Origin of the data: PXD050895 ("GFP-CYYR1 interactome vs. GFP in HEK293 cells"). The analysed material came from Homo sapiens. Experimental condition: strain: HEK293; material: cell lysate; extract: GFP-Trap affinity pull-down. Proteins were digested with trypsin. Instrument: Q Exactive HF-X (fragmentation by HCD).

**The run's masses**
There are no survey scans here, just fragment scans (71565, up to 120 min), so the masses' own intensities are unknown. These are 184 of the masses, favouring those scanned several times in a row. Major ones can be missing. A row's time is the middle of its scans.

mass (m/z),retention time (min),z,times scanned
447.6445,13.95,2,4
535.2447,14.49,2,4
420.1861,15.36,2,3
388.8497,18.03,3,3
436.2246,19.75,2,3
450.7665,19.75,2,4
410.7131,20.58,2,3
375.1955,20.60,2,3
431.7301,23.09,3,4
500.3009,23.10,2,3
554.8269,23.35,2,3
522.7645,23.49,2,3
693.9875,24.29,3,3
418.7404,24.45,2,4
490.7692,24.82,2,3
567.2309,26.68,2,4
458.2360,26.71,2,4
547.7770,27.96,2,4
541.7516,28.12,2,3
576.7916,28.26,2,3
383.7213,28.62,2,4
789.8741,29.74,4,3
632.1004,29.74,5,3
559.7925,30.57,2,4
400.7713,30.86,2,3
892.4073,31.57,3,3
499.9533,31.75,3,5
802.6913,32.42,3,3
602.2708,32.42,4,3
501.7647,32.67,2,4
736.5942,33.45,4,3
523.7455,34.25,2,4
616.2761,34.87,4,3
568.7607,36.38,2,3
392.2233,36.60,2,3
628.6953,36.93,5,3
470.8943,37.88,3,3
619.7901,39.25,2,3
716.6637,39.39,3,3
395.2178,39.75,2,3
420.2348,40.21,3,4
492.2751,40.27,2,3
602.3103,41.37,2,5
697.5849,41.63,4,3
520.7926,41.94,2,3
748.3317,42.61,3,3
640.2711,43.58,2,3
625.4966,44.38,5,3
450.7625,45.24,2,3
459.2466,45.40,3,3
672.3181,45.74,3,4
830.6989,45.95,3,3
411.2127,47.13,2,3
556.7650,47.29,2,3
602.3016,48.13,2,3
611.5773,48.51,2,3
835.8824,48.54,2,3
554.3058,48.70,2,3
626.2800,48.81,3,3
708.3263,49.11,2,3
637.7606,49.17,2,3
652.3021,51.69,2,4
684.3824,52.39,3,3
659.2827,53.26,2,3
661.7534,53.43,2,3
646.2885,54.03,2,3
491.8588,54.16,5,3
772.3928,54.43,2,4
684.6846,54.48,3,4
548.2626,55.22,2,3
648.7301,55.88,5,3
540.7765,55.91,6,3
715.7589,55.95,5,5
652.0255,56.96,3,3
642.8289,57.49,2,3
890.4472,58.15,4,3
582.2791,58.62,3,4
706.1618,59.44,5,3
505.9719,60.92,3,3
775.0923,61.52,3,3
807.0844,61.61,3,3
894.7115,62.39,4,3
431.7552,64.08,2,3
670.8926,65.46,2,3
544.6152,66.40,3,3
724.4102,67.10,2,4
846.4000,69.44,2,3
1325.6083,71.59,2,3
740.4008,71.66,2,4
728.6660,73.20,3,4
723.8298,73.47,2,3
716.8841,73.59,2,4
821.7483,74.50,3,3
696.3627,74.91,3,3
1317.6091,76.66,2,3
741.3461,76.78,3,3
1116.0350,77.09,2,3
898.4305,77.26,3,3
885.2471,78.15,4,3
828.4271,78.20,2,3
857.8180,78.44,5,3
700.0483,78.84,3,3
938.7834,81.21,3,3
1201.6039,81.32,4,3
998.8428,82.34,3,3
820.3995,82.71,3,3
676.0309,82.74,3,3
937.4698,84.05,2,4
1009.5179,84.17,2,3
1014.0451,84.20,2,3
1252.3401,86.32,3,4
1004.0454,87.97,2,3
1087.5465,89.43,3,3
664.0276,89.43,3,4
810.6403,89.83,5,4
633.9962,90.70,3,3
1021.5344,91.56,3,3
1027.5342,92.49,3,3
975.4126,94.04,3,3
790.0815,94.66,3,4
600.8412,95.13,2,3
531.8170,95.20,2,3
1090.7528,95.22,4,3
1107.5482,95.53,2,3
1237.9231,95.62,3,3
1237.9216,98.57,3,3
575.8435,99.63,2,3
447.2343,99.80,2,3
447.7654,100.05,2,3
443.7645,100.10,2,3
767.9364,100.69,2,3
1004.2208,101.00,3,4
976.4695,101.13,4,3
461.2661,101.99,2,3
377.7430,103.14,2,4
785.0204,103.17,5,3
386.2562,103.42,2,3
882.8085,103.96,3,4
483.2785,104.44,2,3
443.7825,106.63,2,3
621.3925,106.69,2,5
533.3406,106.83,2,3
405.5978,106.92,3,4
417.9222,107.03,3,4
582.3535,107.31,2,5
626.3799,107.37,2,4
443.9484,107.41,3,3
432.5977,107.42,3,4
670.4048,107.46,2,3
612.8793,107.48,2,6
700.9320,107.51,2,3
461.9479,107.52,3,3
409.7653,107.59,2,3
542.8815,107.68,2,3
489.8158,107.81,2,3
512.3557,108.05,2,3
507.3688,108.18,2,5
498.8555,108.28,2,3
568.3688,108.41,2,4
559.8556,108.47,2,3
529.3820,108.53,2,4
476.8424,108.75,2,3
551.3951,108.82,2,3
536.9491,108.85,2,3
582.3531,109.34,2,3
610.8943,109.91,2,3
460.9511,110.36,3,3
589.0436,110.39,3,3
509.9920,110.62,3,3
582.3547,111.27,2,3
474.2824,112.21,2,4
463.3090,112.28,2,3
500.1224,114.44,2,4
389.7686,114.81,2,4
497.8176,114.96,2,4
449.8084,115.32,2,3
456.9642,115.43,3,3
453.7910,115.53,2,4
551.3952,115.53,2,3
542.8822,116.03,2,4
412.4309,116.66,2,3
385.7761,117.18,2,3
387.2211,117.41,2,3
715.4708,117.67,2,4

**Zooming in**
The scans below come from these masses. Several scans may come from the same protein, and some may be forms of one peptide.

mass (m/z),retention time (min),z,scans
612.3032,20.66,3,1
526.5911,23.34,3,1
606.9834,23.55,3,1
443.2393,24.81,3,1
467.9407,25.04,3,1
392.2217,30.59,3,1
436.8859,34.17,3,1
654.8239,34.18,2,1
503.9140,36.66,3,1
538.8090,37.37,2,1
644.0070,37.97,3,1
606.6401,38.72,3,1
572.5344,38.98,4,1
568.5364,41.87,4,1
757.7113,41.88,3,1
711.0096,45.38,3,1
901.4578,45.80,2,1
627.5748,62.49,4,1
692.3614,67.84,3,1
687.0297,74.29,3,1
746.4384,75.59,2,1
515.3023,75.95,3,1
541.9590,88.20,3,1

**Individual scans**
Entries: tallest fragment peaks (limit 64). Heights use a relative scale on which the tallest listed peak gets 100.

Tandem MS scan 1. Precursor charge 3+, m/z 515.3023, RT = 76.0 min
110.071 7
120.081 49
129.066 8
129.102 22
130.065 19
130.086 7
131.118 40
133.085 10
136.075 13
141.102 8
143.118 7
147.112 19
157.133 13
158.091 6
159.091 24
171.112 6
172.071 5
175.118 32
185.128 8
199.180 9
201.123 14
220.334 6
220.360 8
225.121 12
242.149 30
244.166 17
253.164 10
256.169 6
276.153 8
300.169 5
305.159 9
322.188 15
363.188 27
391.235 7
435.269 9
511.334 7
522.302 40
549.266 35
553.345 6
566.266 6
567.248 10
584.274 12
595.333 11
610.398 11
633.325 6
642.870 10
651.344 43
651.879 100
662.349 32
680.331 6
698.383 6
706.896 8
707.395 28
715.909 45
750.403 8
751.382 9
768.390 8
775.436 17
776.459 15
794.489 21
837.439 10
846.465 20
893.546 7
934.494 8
Peak annotations:
y1 +R	175.12
y2 +F	322.19
y3 +L	435.27
y4 +S	522.30
y5 +E	651.34
y6 +V	750.40
y7 +S	837.44
y8 +P	934.49
y10++ +RV	595.33
y11++ +L	651.88
y12++ +Q	715.91
b2 +LQ	242.15
b4 +LR	511.33
b4++	256.17
b5 +V	610.40
b7 +PS	794.49
b8 +V	893.55
y1-NH3	158.09
y2-NH3	305.16
y5-H2O	633.33
y11-H2O++	642.87
y12-H2O++	706.90
y12-NH3++	707.40
b2-NH3	225.12
int(SL)	201.12
imm(F)	120.08
Putative peptide: LQLRVPSVESLFR [99%]
Protein: Golgin subfamily A member 4 (GOLGA4, Q13439)
Likely interfering peptide: AGQGNVGLALLWSEK, charge 3, m/z 514.95; its peaks: b2 129.07, y1 147.11, y2 276.15, y3 363.19, y4 549.27, b7 584.27, y5 662.35, y6 775.44, y7 846.47

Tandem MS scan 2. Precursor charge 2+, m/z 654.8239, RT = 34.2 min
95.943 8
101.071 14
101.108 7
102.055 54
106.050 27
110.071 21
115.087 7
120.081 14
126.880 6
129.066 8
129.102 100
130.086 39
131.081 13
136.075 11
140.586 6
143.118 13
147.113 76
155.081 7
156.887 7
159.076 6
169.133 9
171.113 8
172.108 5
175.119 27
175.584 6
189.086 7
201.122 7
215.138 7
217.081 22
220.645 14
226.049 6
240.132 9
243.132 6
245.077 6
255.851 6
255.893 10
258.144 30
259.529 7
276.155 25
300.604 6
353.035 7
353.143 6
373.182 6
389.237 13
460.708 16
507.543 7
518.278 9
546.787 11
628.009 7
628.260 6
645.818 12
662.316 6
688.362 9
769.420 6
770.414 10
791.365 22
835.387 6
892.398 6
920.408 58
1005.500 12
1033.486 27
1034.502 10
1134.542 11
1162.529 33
Peak annotations:
y1 +K	147.11
y2 +E	276.16
y3 +L	389.24
y4 +E	518.28
y9++	546.79
b2 +SE	217.08
b3 +R	373.18
b6 +AAF	662.32
b7 +E	791.37
b8 +E	920.41
b8++	460.71
b9 +L	1033.49
b10 +E	1162.53
y1-H2O	129.10
y1-NH3	130.09
y2-H2O	258.14
a2	189.09
a9	1005.50
a10	1134.54
prec-H2O++	645.82
int(EL-CO)	215.14
int(EL)	243.13
imm(K)	101.11
imm(E)	102.06
imm(F)	120.08
Putative peptide: SERAAFEELEK [99%]
Protein: Golgin subfamily A member 4 (GOLGA4, Q13439)

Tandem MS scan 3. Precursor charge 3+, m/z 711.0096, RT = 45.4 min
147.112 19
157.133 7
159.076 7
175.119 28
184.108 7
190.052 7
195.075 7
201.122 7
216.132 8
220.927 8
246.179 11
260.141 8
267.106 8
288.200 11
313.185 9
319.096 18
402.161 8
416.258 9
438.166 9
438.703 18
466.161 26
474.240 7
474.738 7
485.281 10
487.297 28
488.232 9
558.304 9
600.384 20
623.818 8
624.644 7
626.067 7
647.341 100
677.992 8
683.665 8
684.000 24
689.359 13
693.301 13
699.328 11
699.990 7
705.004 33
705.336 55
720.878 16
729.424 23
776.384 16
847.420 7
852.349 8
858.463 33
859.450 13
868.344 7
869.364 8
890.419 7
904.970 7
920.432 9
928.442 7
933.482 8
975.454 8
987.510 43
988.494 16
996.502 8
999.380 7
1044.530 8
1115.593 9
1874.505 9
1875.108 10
Peak annotations:
y1 +R	175.12
y2 +L	288.20
y3 +Q	416.26
y4 +A	487.30
y5 +I	600.38
y6 +E	729.42
y7 +E	858.46
y8 +E	987.51
y9 +K	1115.59
y9++	558.30
y10++ +M	623.82
b7-NH3	868.34
b8-NH3	999.38
b11-NH3++	693.30
prec-H2O+++	705.00
prec-NH3+++	705.34
int(IAQ)	313.19
Putative peptide: QM[+15.9949]HETLEMKEEEIAQLR [55%]; or QMHETLEM[+15.9949]KEEEIAQLR [45%]
Positional isomers that this scan does not fully resolve.
Protein: Golgin subfamily A member 4 (GOLGA4, Q13439)

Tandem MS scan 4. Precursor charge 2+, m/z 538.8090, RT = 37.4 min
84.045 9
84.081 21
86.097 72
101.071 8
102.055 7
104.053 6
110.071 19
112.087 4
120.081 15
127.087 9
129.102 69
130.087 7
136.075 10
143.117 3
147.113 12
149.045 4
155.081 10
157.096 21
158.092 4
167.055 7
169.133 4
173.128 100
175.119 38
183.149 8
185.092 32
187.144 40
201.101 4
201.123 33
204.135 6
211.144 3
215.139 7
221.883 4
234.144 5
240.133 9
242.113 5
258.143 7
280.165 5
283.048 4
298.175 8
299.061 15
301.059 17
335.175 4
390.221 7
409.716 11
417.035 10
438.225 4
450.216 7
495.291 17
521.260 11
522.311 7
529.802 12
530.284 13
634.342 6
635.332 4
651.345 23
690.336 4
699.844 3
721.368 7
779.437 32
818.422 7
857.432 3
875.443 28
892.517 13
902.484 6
Peak annotations:
y1 +R	175.12
y5	651.35
y6 +K	779.44
y6++	390.22
y7 +I	892.52
y8++ +P	495.29
b2 +SP	185.09
b3 +I	298.18
y1-NH3	158.09
b3-H2O	280.17
a2	157.10
prec-H2O++	529.80
imm(E-H2O)	84.05
imm(K-NH3)	84.08
imm(L/I)	86.10
imm(E)	102.06
imm(R-NH3)	112.09
imm(F)	120.08
Putative peptide: SPIKESLFR [99%]
Protein: Golgin subfamily A member 4 (GOLGA4, Q13439)

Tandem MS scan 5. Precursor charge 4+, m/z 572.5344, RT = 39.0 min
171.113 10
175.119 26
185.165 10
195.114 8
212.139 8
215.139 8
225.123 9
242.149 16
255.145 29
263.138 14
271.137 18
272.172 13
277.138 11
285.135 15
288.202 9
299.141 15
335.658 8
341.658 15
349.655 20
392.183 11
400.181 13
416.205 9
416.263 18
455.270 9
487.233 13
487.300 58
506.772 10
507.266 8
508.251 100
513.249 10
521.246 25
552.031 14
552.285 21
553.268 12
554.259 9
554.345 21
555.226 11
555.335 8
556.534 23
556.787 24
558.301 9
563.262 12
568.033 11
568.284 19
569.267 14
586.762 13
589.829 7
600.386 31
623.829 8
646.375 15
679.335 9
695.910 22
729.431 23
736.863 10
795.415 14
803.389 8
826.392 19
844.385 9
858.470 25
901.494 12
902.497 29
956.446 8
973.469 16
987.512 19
Peak annotations:
y1 +R	175.12
y2 +L	288.20
y3 +Q	416.26
y4 +A	487.30
y5 +I	600.39
y6 +E	729.43
y7 +E	858.47
y8 +E	987.51
y9++ +K	558.30
y10++ +M	623.83
y13++ +TLE	795.42
b4	569.27
b4++	285.14
b5++ +E	349.66
b6++ +T	400.18
b8++ +LE	521.25
b9++ +M	586.76
b13++	844.39
b13+++	563.26
y11-H2O++	679.34
prec-CH4SO++++	556.53
prec-H2O++++	568.03
prec-NH3++++	568.28
prec-CH4SO++++ isotope	556.79
Putative peptide: RQM[+15.9949]HETLEMKEEEIAQLR [85%]; or RQMHETLEM[+15.9949]KEEEIAQLR [10%]
Positional isomers that this scan does not fully resolve.
Protein: Golgin subfamily A member 4 (GOLGA4, Q13439)

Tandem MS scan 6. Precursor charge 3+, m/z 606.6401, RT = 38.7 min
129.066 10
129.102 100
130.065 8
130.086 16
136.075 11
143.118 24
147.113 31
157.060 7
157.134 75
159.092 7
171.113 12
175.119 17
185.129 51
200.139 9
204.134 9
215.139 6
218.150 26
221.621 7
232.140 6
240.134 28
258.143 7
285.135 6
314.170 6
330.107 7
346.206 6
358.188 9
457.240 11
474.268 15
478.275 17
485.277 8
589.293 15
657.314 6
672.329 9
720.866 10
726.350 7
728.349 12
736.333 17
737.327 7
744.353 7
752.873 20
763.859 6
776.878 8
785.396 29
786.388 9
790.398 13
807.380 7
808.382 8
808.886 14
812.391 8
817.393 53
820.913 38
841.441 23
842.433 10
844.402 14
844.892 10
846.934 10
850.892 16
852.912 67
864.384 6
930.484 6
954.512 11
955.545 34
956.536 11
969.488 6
Peak annotations:
y1 +K	147.11
y2 +A	218.15
y3 +Q	346.21
y4 +Q	474.27
y5 +D	589.29
y6 +M[+15.9949]	736.33
y7 +Q	864.38
y12++	752.87
y13++ +E	817.39
y14++ +A	852.91
b2 +IA	185.13
b3 +E	314.17
b7	841.44
b8 +L	954.51
y1-H2O	129.10
y1-NH3	130.09
y2-H2O	200.14
y4-NH3	457.24
y6-CH4SO	672.33
y12-NH3++	744.35
y13-CH4SO++	785.40
y13-H2O++	808.38
y13-NH3++	808.89
y14-CH4SO++	820.91
y14-NH3++	844.40
b12-NH3++	728.35
a2	157.13
Putative peptide: IAELREELQM[+15.9949]DQQAK [99%]
Protein: Golgin subfamily A member 4 (GOLGA4, Q13439)

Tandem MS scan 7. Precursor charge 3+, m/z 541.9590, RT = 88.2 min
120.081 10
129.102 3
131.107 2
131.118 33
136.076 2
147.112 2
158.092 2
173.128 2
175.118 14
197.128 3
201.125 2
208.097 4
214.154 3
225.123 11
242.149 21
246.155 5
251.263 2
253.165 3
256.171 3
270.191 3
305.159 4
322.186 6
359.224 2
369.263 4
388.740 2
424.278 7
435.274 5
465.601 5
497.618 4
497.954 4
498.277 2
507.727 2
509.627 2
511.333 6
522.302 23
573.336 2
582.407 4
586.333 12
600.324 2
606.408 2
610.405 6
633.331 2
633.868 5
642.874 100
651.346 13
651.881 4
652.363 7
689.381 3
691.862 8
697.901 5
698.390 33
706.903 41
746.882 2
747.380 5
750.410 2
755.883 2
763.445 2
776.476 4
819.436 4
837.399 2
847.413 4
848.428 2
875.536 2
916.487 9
Relative to scan 1, the neutral mass is about 79.97 Da heavier. Recurring here: scan 1's b4++, b5, y1, y2, y3, y4, y5 and y6. Moved by the same mass, divided by the ion's charge: that scan's y11++ to 691.86, y12++ to 755.88.
Peak annotations:
y1 +R	175.12
y2 +F	322.19
y3 +L	435.27
y4 +S	522.30
y5 +E	651.35
y6 +V	750.41
y8++ +PS[+79.9663]	507.73
y11++ +LRV	691.86
y12++ +Q	755.88
b2 +LQ	242.15
b4 +LR	511.33
b4++	256.17
b5 +V	610.41
y1-NH3	158.09
y2-NH3	305.16
y5-H2O	633.33
y7-H3PO4	819.44
y8-H3PO4	916.49
y10-H3PO4++	586.33
y11-H3PO4++	642.87
y12-H3PO4++	706.90
y12-H2O++	746.88
y12-NH3++	747.38
b2-NH3	225.12
b7-H3PO4	776.48
b7-H3PO4++	388.74
b8-H3PO4	875.54
a2	214.15
a5	582.41
int(SL-CO)	173.13
int(VP)	197.13
int(SL)	201.13
int(LR)	270.19
imm(F)	120.08
Putative peptide: LQLRVPS[+79.9663]VESLFR [99%]
Protein: Golgin subfamily A member 4 (GOLGA4, Q13439)

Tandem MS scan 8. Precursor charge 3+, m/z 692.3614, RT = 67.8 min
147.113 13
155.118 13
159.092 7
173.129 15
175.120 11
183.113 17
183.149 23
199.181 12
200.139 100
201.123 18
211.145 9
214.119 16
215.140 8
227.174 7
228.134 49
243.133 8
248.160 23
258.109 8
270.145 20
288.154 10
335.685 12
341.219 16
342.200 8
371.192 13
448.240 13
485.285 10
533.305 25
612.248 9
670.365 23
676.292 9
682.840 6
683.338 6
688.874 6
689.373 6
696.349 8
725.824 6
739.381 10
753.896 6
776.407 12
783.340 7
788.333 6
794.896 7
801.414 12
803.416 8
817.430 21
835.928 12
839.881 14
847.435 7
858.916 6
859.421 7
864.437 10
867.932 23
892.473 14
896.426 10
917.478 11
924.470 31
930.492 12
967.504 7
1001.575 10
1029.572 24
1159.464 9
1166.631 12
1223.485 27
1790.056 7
Peak annotations:
y1 +K	147.11
y2 +T	248.16
y4 +AE	448.24
y12++	682.84
y13++ +L	739.38
y14++ +Q	803.42
y15++ +E	867.93
y16++ +I	924.47
b2 +NL	228.13
b3 +I	341.22
y14-NH3++	794.90
y15-CH4SO++	835.93
y15-NH3++	859.42
y16-CH4SO++	892.47
a2	200.14
int(IEQ)	371.19
y12++ isotope	683.34
Putative peptide: NLIEQLEQDKGM[+15.9949]VIAETK [99%]
Protein: Golgin subfamily A member 4 (GOLGA4, Q13439)

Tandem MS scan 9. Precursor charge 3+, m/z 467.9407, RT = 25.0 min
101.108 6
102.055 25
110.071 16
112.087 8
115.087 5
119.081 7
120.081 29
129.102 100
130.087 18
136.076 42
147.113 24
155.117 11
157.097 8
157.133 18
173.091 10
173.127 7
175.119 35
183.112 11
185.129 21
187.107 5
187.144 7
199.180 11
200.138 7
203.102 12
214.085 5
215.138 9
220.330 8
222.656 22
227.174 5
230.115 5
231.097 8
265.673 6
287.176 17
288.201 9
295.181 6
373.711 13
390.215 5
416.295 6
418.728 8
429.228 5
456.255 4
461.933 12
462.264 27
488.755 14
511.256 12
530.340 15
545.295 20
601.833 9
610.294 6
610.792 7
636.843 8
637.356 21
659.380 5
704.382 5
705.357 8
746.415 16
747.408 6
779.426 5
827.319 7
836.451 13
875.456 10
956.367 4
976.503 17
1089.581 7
Peak annotations:
y1 +R	175.12
y2 +L	288.20
y3 +K	416.30
y4 +N	530.34
y4++	265.67
y5 +E	659.38
y6 +S	746.42
y6++	373.71
y7 +E	875.46
y8 +T	976.50
y8++	488.76
y9 +L	1089.58
y9++	545.30
y10++ +I	601.83
y11++ +A	637.36
b2 +KA	200.14
y7-H2O++	429.23
b2-NH3	183.11
a1	101.11
prec-H2O+++	461.93
prec-NH3+++	462.26
imm(E)	102.06
imm(R-NH3)	112.09
Putative peptide: KAILTESENKLR [99%]
Protein: Golgin subfamily A member 4 (GOLGA4, Q13439)

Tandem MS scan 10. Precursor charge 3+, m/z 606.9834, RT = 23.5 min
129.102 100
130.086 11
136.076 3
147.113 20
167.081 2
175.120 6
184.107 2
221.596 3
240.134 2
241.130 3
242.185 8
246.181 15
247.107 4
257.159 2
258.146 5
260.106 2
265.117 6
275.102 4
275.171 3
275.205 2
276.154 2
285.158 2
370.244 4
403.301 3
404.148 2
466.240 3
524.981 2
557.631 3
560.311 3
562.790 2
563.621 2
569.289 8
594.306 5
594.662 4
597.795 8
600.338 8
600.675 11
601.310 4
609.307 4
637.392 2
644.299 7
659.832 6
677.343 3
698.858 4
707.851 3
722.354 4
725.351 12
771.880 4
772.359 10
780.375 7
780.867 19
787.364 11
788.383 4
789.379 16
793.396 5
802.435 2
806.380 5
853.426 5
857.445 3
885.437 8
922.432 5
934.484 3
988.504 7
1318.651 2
Peak annotations:
y1 +K	147.11
y2 +Q	275.17
y4 +RE	560.31
y6 +EL	802.44
y7++ +E	466.24
y8 +G	988.50
y10++ +TQ	609.31
y11 +T	1318.65
y11++	659.83
y12++ +M	725.35
y13++ +Q	789.38
y14++ +K	853.43
y14+++	569.29
b2 +IK	242.19
b3 +Q	370.24
y1-H2O	129.10
y1-NH3	130.09
y2-H2O	257.16
y2-NH3	258.15
y13-H2O++	780.38
y13-NH3++	780.87
prec-NH3+++	601.31
Putative peptide: IKQMTTQGEELREQK [99%]
Protein: Golgin subfamily A member 4 (GOLGA4, Q13439)

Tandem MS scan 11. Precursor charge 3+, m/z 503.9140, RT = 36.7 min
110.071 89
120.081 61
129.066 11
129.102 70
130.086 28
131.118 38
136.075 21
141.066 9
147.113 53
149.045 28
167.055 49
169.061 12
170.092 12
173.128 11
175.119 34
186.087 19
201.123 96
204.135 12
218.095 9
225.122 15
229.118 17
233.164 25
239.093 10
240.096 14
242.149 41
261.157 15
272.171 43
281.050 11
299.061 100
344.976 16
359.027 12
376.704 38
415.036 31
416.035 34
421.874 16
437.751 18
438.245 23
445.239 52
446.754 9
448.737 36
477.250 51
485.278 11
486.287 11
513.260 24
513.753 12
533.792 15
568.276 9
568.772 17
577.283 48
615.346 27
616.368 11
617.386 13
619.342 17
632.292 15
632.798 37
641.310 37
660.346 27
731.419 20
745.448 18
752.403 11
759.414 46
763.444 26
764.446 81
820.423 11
Peak annotations:
y1 +R	175.12
y7++	448.74
y8++ +E	513.26
y9++ +Q	577.28
y10++ +Q	641.31
b2 +DL	229.12
y9-H2O++	568.28
y9-NH3++	568.77
y10-NH3++	632.80
a2	201.12
imm(Y)	136.08
Putative peptide: DLQQEAETYRTR [90%]
Protein: Golgin subfamily A member 4 (GOLGA4, Q13439)

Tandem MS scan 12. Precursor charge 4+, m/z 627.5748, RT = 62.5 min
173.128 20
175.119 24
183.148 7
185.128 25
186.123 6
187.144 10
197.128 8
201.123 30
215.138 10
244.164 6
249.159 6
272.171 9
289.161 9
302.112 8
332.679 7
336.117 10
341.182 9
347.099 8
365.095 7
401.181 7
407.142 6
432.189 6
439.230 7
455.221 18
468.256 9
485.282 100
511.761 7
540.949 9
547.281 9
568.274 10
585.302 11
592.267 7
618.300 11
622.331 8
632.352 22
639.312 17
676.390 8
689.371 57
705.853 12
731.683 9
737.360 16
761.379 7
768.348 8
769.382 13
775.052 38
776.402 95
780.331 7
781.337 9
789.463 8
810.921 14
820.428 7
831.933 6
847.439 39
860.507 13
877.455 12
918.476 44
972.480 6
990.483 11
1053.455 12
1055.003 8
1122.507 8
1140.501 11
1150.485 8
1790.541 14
Peak annotations:
y1 +R	175.12
y3 +TY	439.23
y4 +E	568.27
y5 +A	639.31
y6 +E	768.35
y12++	761.38
y16++	990.48
y17++ +E	1055.00
y18+++ +T	737.36
y19+++ +L	775.05
b2 +AI	185.13
Putative peptide: AILTESENKLRDLQQEAETYR [99%]
Protein: Golgin subfamily A member 4 (GOLGA4, Q13439)

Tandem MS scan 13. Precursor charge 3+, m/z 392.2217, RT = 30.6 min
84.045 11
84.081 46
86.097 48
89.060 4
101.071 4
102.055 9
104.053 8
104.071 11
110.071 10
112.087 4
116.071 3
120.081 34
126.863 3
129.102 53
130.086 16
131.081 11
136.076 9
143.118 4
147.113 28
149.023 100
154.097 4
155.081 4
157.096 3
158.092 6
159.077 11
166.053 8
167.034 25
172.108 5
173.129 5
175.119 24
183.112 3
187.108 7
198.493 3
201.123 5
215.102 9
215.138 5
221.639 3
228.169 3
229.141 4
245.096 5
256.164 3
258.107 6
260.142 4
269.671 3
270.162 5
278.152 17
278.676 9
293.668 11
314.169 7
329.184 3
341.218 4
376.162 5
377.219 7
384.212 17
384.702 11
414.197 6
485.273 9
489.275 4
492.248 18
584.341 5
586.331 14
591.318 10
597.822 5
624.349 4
Peak annotations:
y1 +K	147.11
y2 +M	278.15
y3 +V	377.22
y4 +D	492.25
y5 +V	591.32
b2 +VK	228.17
b4 +QE	485.27
b5 +V	584.34
y1-H2O	129.10
y1-NH3	130.09
y2-H2O	260.14
imm(E-H2O)	84.05
imm(K-NH3)	84.08
imm(Q)	101.07
imm(E)	102.06
imm(M)	104.05
Putative peptide: VKQEVVDVMK [99%]
Protein: Golgin subfamily A member 4 (GOLGA4, Q13439)

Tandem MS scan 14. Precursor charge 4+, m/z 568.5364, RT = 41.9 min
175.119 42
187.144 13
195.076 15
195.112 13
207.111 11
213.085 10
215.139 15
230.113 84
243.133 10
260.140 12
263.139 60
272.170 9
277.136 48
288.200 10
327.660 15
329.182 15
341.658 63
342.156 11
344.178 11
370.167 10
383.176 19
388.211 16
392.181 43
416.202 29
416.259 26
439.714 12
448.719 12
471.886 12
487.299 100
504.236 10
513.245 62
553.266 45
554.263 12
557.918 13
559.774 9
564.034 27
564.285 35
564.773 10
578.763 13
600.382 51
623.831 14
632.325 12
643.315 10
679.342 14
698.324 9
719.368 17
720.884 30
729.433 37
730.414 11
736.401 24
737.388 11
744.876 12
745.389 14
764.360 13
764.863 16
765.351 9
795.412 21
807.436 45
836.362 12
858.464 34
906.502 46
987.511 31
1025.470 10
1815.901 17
Compared with scan 5, this peptide measures about 15.99 Da lighter. The peaks in common include that scan's y3, y4, y5, y6, y7, y8, y10++ and y13++. Moved by the same mass, divided by the ion's charge: scan 5's b4 to 553.27, b4++ to 277.14, b5++ to 341.66, b6++ to 392.18, b8++ to 513.25.
Peak annotations:
y1 +R	175.12
y2 +L	288.20
y3 +Q	416.26
y4 +A	487.30
y5 +I	600.38
y6 +E	729.43
y7 +E	858.46
y8 +E	987.51
y10++ +MK	623.83
y12++ +LE	744.88
y13++ +T	795.41
b3 +RQM	416.20
b4 +H	553.27
b4++	277.14
b5++ +E	341.66
b6++ +T	392.18
b7++ +L	448.72
b8 +E	1025.47
b8++	513.25
b9++ +M	578.76
b11+++ +KE	471.89
b13++ +EE	836.36
b13+++	557.92
y11-H2O++	679.34
b6-H2O	765.35
b6-H2O++	383.18
b7-H2O++	439.71
b8-H2O++	504.24
b11-H2O++	698.32
a3	388.21
prec-H2O++++	564.03
prec-NH3++++	564.29
int(TL-CO)	187.14
int(TL)	215.14
int(LE)	243.13
int(MK)	260.14
int(ETL)	344.18
Putative peptide: RQMHETLEMKEEEIAQLR [99%]
Protein: Golgin subfamily A member 4 (GOLGA4, Q13439)
Likely interfering peptide: TQVAGGQLSFK, charge 2, m/z 568.31; its peaks: b2 230.11, b3 329.18, y7 736.40, y8 807.44, y9 906.50

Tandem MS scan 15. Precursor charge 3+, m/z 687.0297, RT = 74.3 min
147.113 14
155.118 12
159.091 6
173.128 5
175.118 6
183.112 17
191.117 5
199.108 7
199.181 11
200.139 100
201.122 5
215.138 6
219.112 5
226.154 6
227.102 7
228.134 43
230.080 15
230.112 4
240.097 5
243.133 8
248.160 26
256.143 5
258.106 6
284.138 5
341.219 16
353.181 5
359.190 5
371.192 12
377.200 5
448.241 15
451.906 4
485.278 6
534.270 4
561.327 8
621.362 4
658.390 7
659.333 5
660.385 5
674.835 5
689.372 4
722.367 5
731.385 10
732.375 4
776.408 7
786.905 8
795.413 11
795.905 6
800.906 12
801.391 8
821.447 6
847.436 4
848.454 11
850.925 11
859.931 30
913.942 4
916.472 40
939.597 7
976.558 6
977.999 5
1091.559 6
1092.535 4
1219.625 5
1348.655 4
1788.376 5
Relative to scan 8, this peptide measures about 16.00 Da lighter. Recurring here: scan 8's b2, b3, y1, y2 and y4. Shifted by that mass, divided by the ion's charge: that scan's y12++ to 674.84, y13++ to 731.39, y14++ to 795.41, y15++ to 859.93, y16++ to 916.47.
Peak annotations:
y1 +K	147.11
y2 +T	248.16
y3 +E	377.20
y4 +A	448.24
y5 +I	561.33
y6 +V	660.39
y8 +GM	848.45
y9 +K	976.56
y10 +D	1091.56
y11 +Q	1219.63
y12 +E	1348.66
y12++	674.84
y13++ +L	731.39
y14++ +Q	795.41
y15++ +E	859.93
y16++ +I	916.47
b2 +NL	228.13
b3 +I	341.22
y3-H2O	359.19
y13-H2O++	722.37
y14-NH3++	786.91
y15-H2O++	850.93
a2	200.14
int(IE-CO)	215.14
int(EQ-CO)	230.11
int(EQ-H2O)	240.10
int(IE)	243.13
int(EQ)	258.11
int(IEQ-H2O)	353.18
int(IEQ)	371.19
Putative peptide: NLIEQLEQDKGMVIAETK [99%]
Protein: Golgin subfamily A member 4 (GOLGA4, Q13439)

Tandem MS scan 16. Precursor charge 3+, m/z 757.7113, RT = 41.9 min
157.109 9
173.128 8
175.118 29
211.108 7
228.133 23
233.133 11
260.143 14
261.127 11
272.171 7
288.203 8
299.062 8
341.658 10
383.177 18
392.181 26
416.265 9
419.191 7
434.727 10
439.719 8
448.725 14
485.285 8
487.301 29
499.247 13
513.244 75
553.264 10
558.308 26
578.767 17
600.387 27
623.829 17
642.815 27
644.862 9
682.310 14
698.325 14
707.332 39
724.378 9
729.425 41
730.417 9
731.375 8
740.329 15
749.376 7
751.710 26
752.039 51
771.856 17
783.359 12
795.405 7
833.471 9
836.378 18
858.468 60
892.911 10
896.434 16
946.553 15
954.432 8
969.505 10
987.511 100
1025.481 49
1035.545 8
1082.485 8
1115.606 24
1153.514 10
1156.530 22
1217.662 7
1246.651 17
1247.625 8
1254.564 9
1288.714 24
Same neutral mass as scan 14, in a different charge state and at about the same time. The peaks in common include scan 14's y3, y4, y5, y6, y7, y8, y10++ and y13++.
Peak annotations:
y1 +R	175.12
y2 +L	288.20
y3 +Q	416.27
y4 +A	487.30
y5 +I	600.39
y6 +E	729.43
y7 +E	858.47
y8 +E	987.51
y9 +K	1115.61
y9++	558.31
y10 +M	1246.65
y10++	623.83
y13++ +TLE	795.41
b4	553.26
b5 +E	682.31
b5++	341.66
b6 +T	783.36
b6++	392.18
b7 +L	896.43
b7++	448.73
b8 +E	1025.48
b8++	513.24
b9 +M	1156.53
b9++	578.77
b10++ +K	642.82
b11++ +E	707.33
b12++ +E	771.86
b13++ +E	836.38
b14++ +I	892.91
y1-H2O	157.11
y8-H2O	969.51
b6-H2O++	383.18
b7-H2O++	439.72
b11-H2O++	698.33
prec-H2O+++	751.71
prec-NH3+++	752.04
int(MK)	260.14
Putative peptide: RQMHETLEMKEEEIAQLR [99%]
Protein: Golgin subfamily A member 4 (GOLGA4, Q13439)

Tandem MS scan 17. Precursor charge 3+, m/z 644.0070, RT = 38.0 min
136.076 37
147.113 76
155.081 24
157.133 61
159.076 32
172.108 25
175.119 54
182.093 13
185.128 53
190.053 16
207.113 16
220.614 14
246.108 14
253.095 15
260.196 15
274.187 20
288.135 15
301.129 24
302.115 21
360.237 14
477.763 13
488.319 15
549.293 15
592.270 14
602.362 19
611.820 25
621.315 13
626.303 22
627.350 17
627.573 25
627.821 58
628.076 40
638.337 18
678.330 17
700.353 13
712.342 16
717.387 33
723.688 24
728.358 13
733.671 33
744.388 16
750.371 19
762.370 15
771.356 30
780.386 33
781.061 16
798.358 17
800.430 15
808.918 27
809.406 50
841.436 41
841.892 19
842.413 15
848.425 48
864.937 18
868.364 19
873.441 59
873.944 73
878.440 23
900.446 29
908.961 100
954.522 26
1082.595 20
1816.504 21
Compared with scan 6, the neutral mass is about 112.10 Da heavier. Shared peaks include that scan's b2, b7, b8 and y1. Shifted by that mass, divided by the ion's charge: that scan's y6 to 848.43 (y7 here), y12++ to 808.92 (y13++ here), y13++ to 873.44 (y14++ here), y14++ to 908.96 (y15++ here).
Peak annotations:
y1 +K	147.11
y5	602.36
y6 +D	717.39
y7 +M	848.43
y13++	808.92
y14++ +E	873.44
y15++ +A	908.96
b2 +IA	185.13
b7	841.44
b8 +L	954.52
b8++	477.76
y6-NH3	700.35
y14-NH3++	864.94
y15-NH3++	900.45
a2	157.13
prec-NH3+++	638.34
y14++ isotope	873.94
Putative peptide: IAELREELQMDQQAKK [99%]
Protein: Golgin subfamily A member 4 (GOLGA4, Q13439)

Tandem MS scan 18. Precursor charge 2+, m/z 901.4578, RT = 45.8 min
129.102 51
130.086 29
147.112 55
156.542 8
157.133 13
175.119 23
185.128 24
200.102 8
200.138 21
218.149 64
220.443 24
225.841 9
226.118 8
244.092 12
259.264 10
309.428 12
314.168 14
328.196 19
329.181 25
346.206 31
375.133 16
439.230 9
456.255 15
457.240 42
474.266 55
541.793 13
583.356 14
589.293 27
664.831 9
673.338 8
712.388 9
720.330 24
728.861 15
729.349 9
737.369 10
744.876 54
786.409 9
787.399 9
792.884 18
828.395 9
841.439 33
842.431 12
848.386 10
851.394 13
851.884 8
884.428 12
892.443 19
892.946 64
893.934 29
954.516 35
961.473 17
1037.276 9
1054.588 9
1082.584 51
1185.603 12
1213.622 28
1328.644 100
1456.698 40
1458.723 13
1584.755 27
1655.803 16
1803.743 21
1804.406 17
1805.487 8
Relative to scan 6, the neutral mass is about 16.00 Da lighter. Shared peaks include that scan's b3, b7, b8, y1, y2, y3, y4 and y5. Shifted by that mass, divided by the ion's charge: scan 6's y6 to 720.33, y7 to 848.39, y12++ to 744.88.
Peak annotations:
y1 +K	147.11
y2 +A	218.15
y3 +Q	346.21
y4 +Q	474.27
y5 +D	589.29
y6 +M	720.33
y7 +Q	848.39
y8 +L	961.47
y12++	744.88
b2 +IA	185.13
b3 +E	314.17
b5 +LR	583.36
b6 +E	712.39
b7 +E	841.44
b8 +L	954.52
b9 +Q	1082.58
b9++	541.79
b10 +M	1213.62
b11 +D	1328.64
b11++	664.83
b12 +Q	1456.70
b12++	728.86
b13 +Q	1584.76
b13++	792.88
b14 +A	1655.80
b14++	828.40
y1-H2O	129.10
y1-NH3	130.09
y2-H2O	200.14
y3-H2O	328.20
y3-NH3	329.18
y4-H2O	456.26
y4-NH3	457.24
a2	157.13
a9	1054.59
prec-H2O++	892.44
prec-NH3++	892.95
int(QA)	200.10
int(DQ)	244.09
int(QMD)	375.13
Putative peptide: IAELREELQMDQQAK [99%]
Protein: Golgin subfamily A member 4 (GOLGA4, Q13439)

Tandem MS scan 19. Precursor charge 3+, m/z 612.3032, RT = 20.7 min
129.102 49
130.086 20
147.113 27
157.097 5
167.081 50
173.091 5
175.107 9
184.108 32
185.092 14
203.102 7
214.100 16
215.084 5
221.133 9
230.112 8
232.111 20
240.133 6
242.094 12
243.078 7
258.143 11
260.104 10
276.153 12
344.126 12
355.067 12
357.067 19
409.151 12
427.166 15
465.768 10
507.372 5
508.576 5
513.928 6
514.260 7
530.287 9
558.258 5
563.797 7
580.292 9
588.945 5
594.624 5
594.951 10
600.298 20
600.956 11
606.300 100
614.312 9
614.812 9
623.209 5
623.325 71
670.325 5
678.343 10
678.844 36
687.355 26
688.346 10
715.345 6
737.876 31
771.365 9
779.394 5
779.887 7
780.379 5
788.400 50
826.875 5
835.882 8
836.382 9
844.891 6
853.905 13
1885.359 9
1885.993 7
Peak annotations:
y1 +K	147.11
y2 +E	276.15
y7++	465.77
y8++ +E	530.29
y10++ +GE	623.33
y11++ +Q	687.36
y12++ +T	737.88
y13++ +T	788.40
b2 +QM	260.10
b13++	780.38
b14++ +E	844.89
y1-H2O	129.10
y1-NH3	130.09
y2-H2O	258.14
y10-H2O++	614.31
y10-NH3++	614.81
y11-H2O++	678.34
y11-NH3++	678.84
y13-H2O++	779.39
y13-NH3++	779.89
b2-H2O	242.09
b2-NH3	243.08
b3-NH3	344.13
b13-H2O++	771.37
b14-H2O++	835.88
b14-NH3++	836.38
a2	232.11
prec-H2O+++	606.30
int(TT-CO)	175.11
int(TT-H2O)	185.09
int(TT)	203.10
int(TQ)	230.11
Putative peptide: QMTTQGEELREQKEK [99%]
Protein: Golgin subfamily A member 4 (GOLGA4, Q13439)

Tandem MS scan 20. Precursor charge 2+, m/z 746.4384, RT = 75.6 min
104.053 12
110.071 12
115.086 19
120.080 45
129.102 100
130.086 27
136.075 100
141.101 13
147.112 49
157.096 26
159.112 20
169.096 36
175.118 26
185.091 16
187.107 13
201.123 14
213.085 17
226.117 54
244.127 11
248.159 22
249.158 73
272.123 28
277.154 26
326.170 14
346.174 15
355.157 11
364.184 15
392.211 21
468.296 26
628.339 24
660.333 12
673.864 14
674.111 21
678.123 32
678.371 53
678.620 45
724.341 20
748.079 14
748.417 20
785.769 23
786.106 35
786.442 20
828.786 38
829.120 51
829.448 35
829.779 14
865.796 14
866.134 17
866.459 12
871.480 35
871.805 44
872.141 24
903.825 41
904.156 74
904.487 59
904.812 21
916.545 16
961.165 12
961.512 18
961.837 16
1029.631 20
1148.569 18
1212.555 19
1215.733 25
Peak annotations:
y1 +K	147.11
y8	916.55
y9 +L	1029.63
y11 +SV	1215.73
b2 +YI	277.15
b3 +S	364.18
y1-H2O	129.10
y1-NH3	130.09
b3-H2O	346.17
a2	249.16
imm(Y)	136.08
Putative peptide: YISVLQTQVSLLK [70%]
Protein: Golgin subfamily A member 4 (GOLGA4, Q13439), if the peptide is right

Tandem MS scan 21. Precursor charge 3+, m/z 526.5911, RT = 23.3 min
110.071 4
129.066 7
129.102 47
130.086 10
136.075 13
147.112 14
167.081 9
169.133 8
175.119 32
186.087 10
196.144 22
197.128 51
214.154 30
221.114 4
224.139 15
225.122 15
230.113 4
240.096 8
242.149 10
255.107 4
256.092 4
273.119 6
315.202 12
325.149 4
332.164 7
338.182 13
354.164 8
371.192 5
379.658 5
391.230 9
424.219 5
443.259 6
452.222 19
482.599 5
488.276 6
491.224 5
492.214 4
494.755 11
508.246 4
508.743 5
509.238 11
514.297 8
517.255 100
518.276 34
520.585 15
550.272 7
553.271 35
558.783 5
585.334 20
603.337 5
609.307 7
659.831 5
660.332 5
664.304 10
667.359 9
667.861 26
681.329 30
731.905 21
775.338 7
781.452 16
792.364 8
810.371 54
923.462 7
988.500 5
Against scan 10, the neutral mass is about 241.18 Da lighter. Recurring here: scan 10's y1, y8, y10++ and y11++.
Peak annotations:
y1 +K	147.11
y8	988.50
y8++	494.76
y9++ +Q	558.78
y10++ +T	609.31
y11++ +T	659.83
y1-H2O	129.10
y1-NH3	130.09
y9-NH3++	550.27
prec-H2O+++	520.59
y11++ isotope	660.33
Putative peptide: QMTTQGEELREQK [90%]
Protein: Golgin subfamily A member 4 (GOLGA4, Q13439)

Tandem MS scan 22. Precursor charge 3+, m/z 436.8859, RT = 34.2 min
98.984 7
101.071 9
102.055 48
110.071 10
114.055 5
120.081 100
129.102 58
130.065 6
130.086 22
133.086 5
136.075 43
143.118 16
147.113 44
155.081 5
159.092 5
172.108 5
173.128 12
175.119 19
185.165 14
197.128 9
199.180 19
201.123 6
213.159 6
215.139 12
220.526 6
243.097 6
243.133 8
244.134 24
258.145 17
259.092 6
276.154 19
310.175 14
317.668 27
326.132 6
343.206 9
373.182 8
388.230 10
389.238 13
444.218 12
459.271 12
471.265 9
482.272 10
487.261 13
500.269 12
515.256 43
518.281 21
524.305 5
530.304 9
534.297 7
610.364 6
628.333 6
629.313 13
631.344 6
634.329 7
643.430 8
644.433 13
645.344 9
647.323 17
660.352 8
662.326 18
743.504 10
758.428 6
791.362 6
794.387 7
Same neutral mass as scan 2, at another charge and at about the same time. The peaks in common include scan 2's b3, b6, b7, y1, y2, y3 and y4.
Peak annotations:
y1 +K	147.11
y2 +E	276.15
y3 +L	389.24
y4 +E	518.28
y5 +E	647.32
y6 +F	794.39
b3 +SER	373.18
b4 +A	444.22
b5 +A	515.26
b6 +F	662.33
b7 +E	791.36
y1-H2O	129.10
y1-NH3	130.09
y2-H2O	258.15
y4-H2O	500.27
y5-H2O	629.31
a5	487.26
a6	634.33
imm(E)	102.06
imm(F)	120.08
Putative peptide: SERAAFEELEK [99%]
Protein: Golgin subfamily A member 4 (GOLGA4, Q13439)

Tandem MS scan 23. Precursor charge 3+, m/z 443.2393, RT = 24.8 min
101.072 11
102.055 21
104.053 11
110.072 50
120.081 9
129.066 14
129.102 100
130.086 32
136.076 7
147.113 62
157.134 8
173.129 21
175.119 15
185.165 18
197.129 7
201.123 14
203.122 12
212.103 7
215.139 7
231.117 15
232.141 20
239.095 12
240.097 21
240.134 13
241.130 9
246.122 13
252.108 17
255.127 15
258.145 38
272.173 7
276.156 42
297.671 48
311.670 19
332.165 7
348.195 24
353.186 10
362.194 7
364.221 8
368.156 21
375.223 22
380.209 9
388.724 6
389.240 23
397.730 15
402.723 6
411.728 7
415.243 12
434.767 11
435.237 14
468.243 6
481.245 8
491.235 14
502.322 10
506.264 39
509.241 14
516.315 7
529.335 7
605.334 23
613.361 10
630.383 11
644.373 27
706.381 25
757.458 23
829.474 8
Peak annotations:
y1 +K	147.11
y2 +E	276.16
y3 +V	375.22
y4 +M	506.26
y5 +V	605.33
y6 +T	706.38
b2 +HN	252.11
b3 +K	380.21
b4++ +E	255.13
b5++ +I	311.67
b6++ +T	362.19
b7++ +V	411.73
y1-H2O	129.10
y1-NH3	130.09
y2-H2O	258.15
b4-H2O	491.24
b4-H2O++	246.12
b6-H2O++	353.19
b7-H2O++	402.72
b8-H2O++	468.24
int(TV-CO)	173.13
int(IT-H2O)	197.13
int(TV)	201.12
int(VM-CO)	203.12
int(IT)	215.14
int(VM)	231.12
int(TVM)	332.17
imm(E)	102.06
imm(M)	104.05
imm(H)	110.07
Putative peptide: HNKEITVMVEK [99%]
Protein: Golgin subfamily A member 4 (GOLGA4, Q13439)

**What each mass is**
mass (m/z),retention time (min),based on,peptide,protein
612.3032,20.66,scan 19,QMTTQGEELREQKEK,GOLGA4
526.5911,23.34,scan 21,QMTTQGEELREQK,GOLGA4
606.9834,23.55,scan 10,IKQMTTQGEELREQK,GOLGA4
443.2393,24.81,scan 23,HNKEITVMVEK,GOLGA4
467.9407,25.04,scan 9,KAILTESENKLR,GOLGA4
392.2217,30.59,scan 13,VKQEVVDVMK,GOLGA4
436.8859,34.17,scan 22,SERAAFEELEK,GOLGA4
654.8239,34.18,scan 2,SERAAFEELEK,GOLGA4
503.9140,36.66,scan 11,DLQQEAETYRTR,GOLGA4
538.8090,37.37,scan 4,SPIKESLFR,GOLGA4
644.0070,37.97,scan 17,IAELREELQMDQQAKK,GOLGA4
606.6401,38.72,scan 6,IAELREELQM[+15.9949]DQQAK,GOLGA4
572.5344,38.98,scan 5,RQM[+15.9949]HETLEMKEEEIAQLR (site uncertain),GOLGA4
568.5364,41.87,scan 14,RQMHETLEMKEEEIAQLR,GOLGA4
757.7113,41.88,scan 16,RQMHETLEMKEEEIAQLR,GOLGA4
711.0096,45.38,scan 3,QM[+15.9949]HETLEMKEEEIAQLR (site uncertain),GOLGA4
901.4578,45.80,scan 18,IAELREELQMDQQAK,GOLGA4
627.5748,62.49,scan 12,AILTESENKLRDLQQEAETYR,GOLGA4
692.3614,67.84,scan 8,NLIEQLEQDKGM[+15.9949]VIAETK,GOLGA4
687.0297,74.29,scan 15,NLIEQLEQDKGMVIAETK,GOLGA4
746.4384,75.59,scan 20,YISVLQTQVSLLK (uncertain),"GOLGA4, if the peptide is right"
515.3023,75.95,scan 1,LQLRVPSVESLFR,GOLGA4
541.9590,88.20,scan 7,LQLRVPS[+79.9663]VESLFR,GOLGA4

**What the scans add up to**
- Scans 1, 2, 3, 4, 5, 6, 7, 8, 9, 10, 11, 12, 13, 14, 15, 16, 17, 18, 19, 21, 22 and 23: 16 peptides of Golgin subfamily A member 4 (GOLGA4, Q13439). These scans cover residues 65-86, 189-204, 353-388, 391-418, 462-471, 545-568 and 601-611 of its 2230 residues. Scan 20 may belong here too.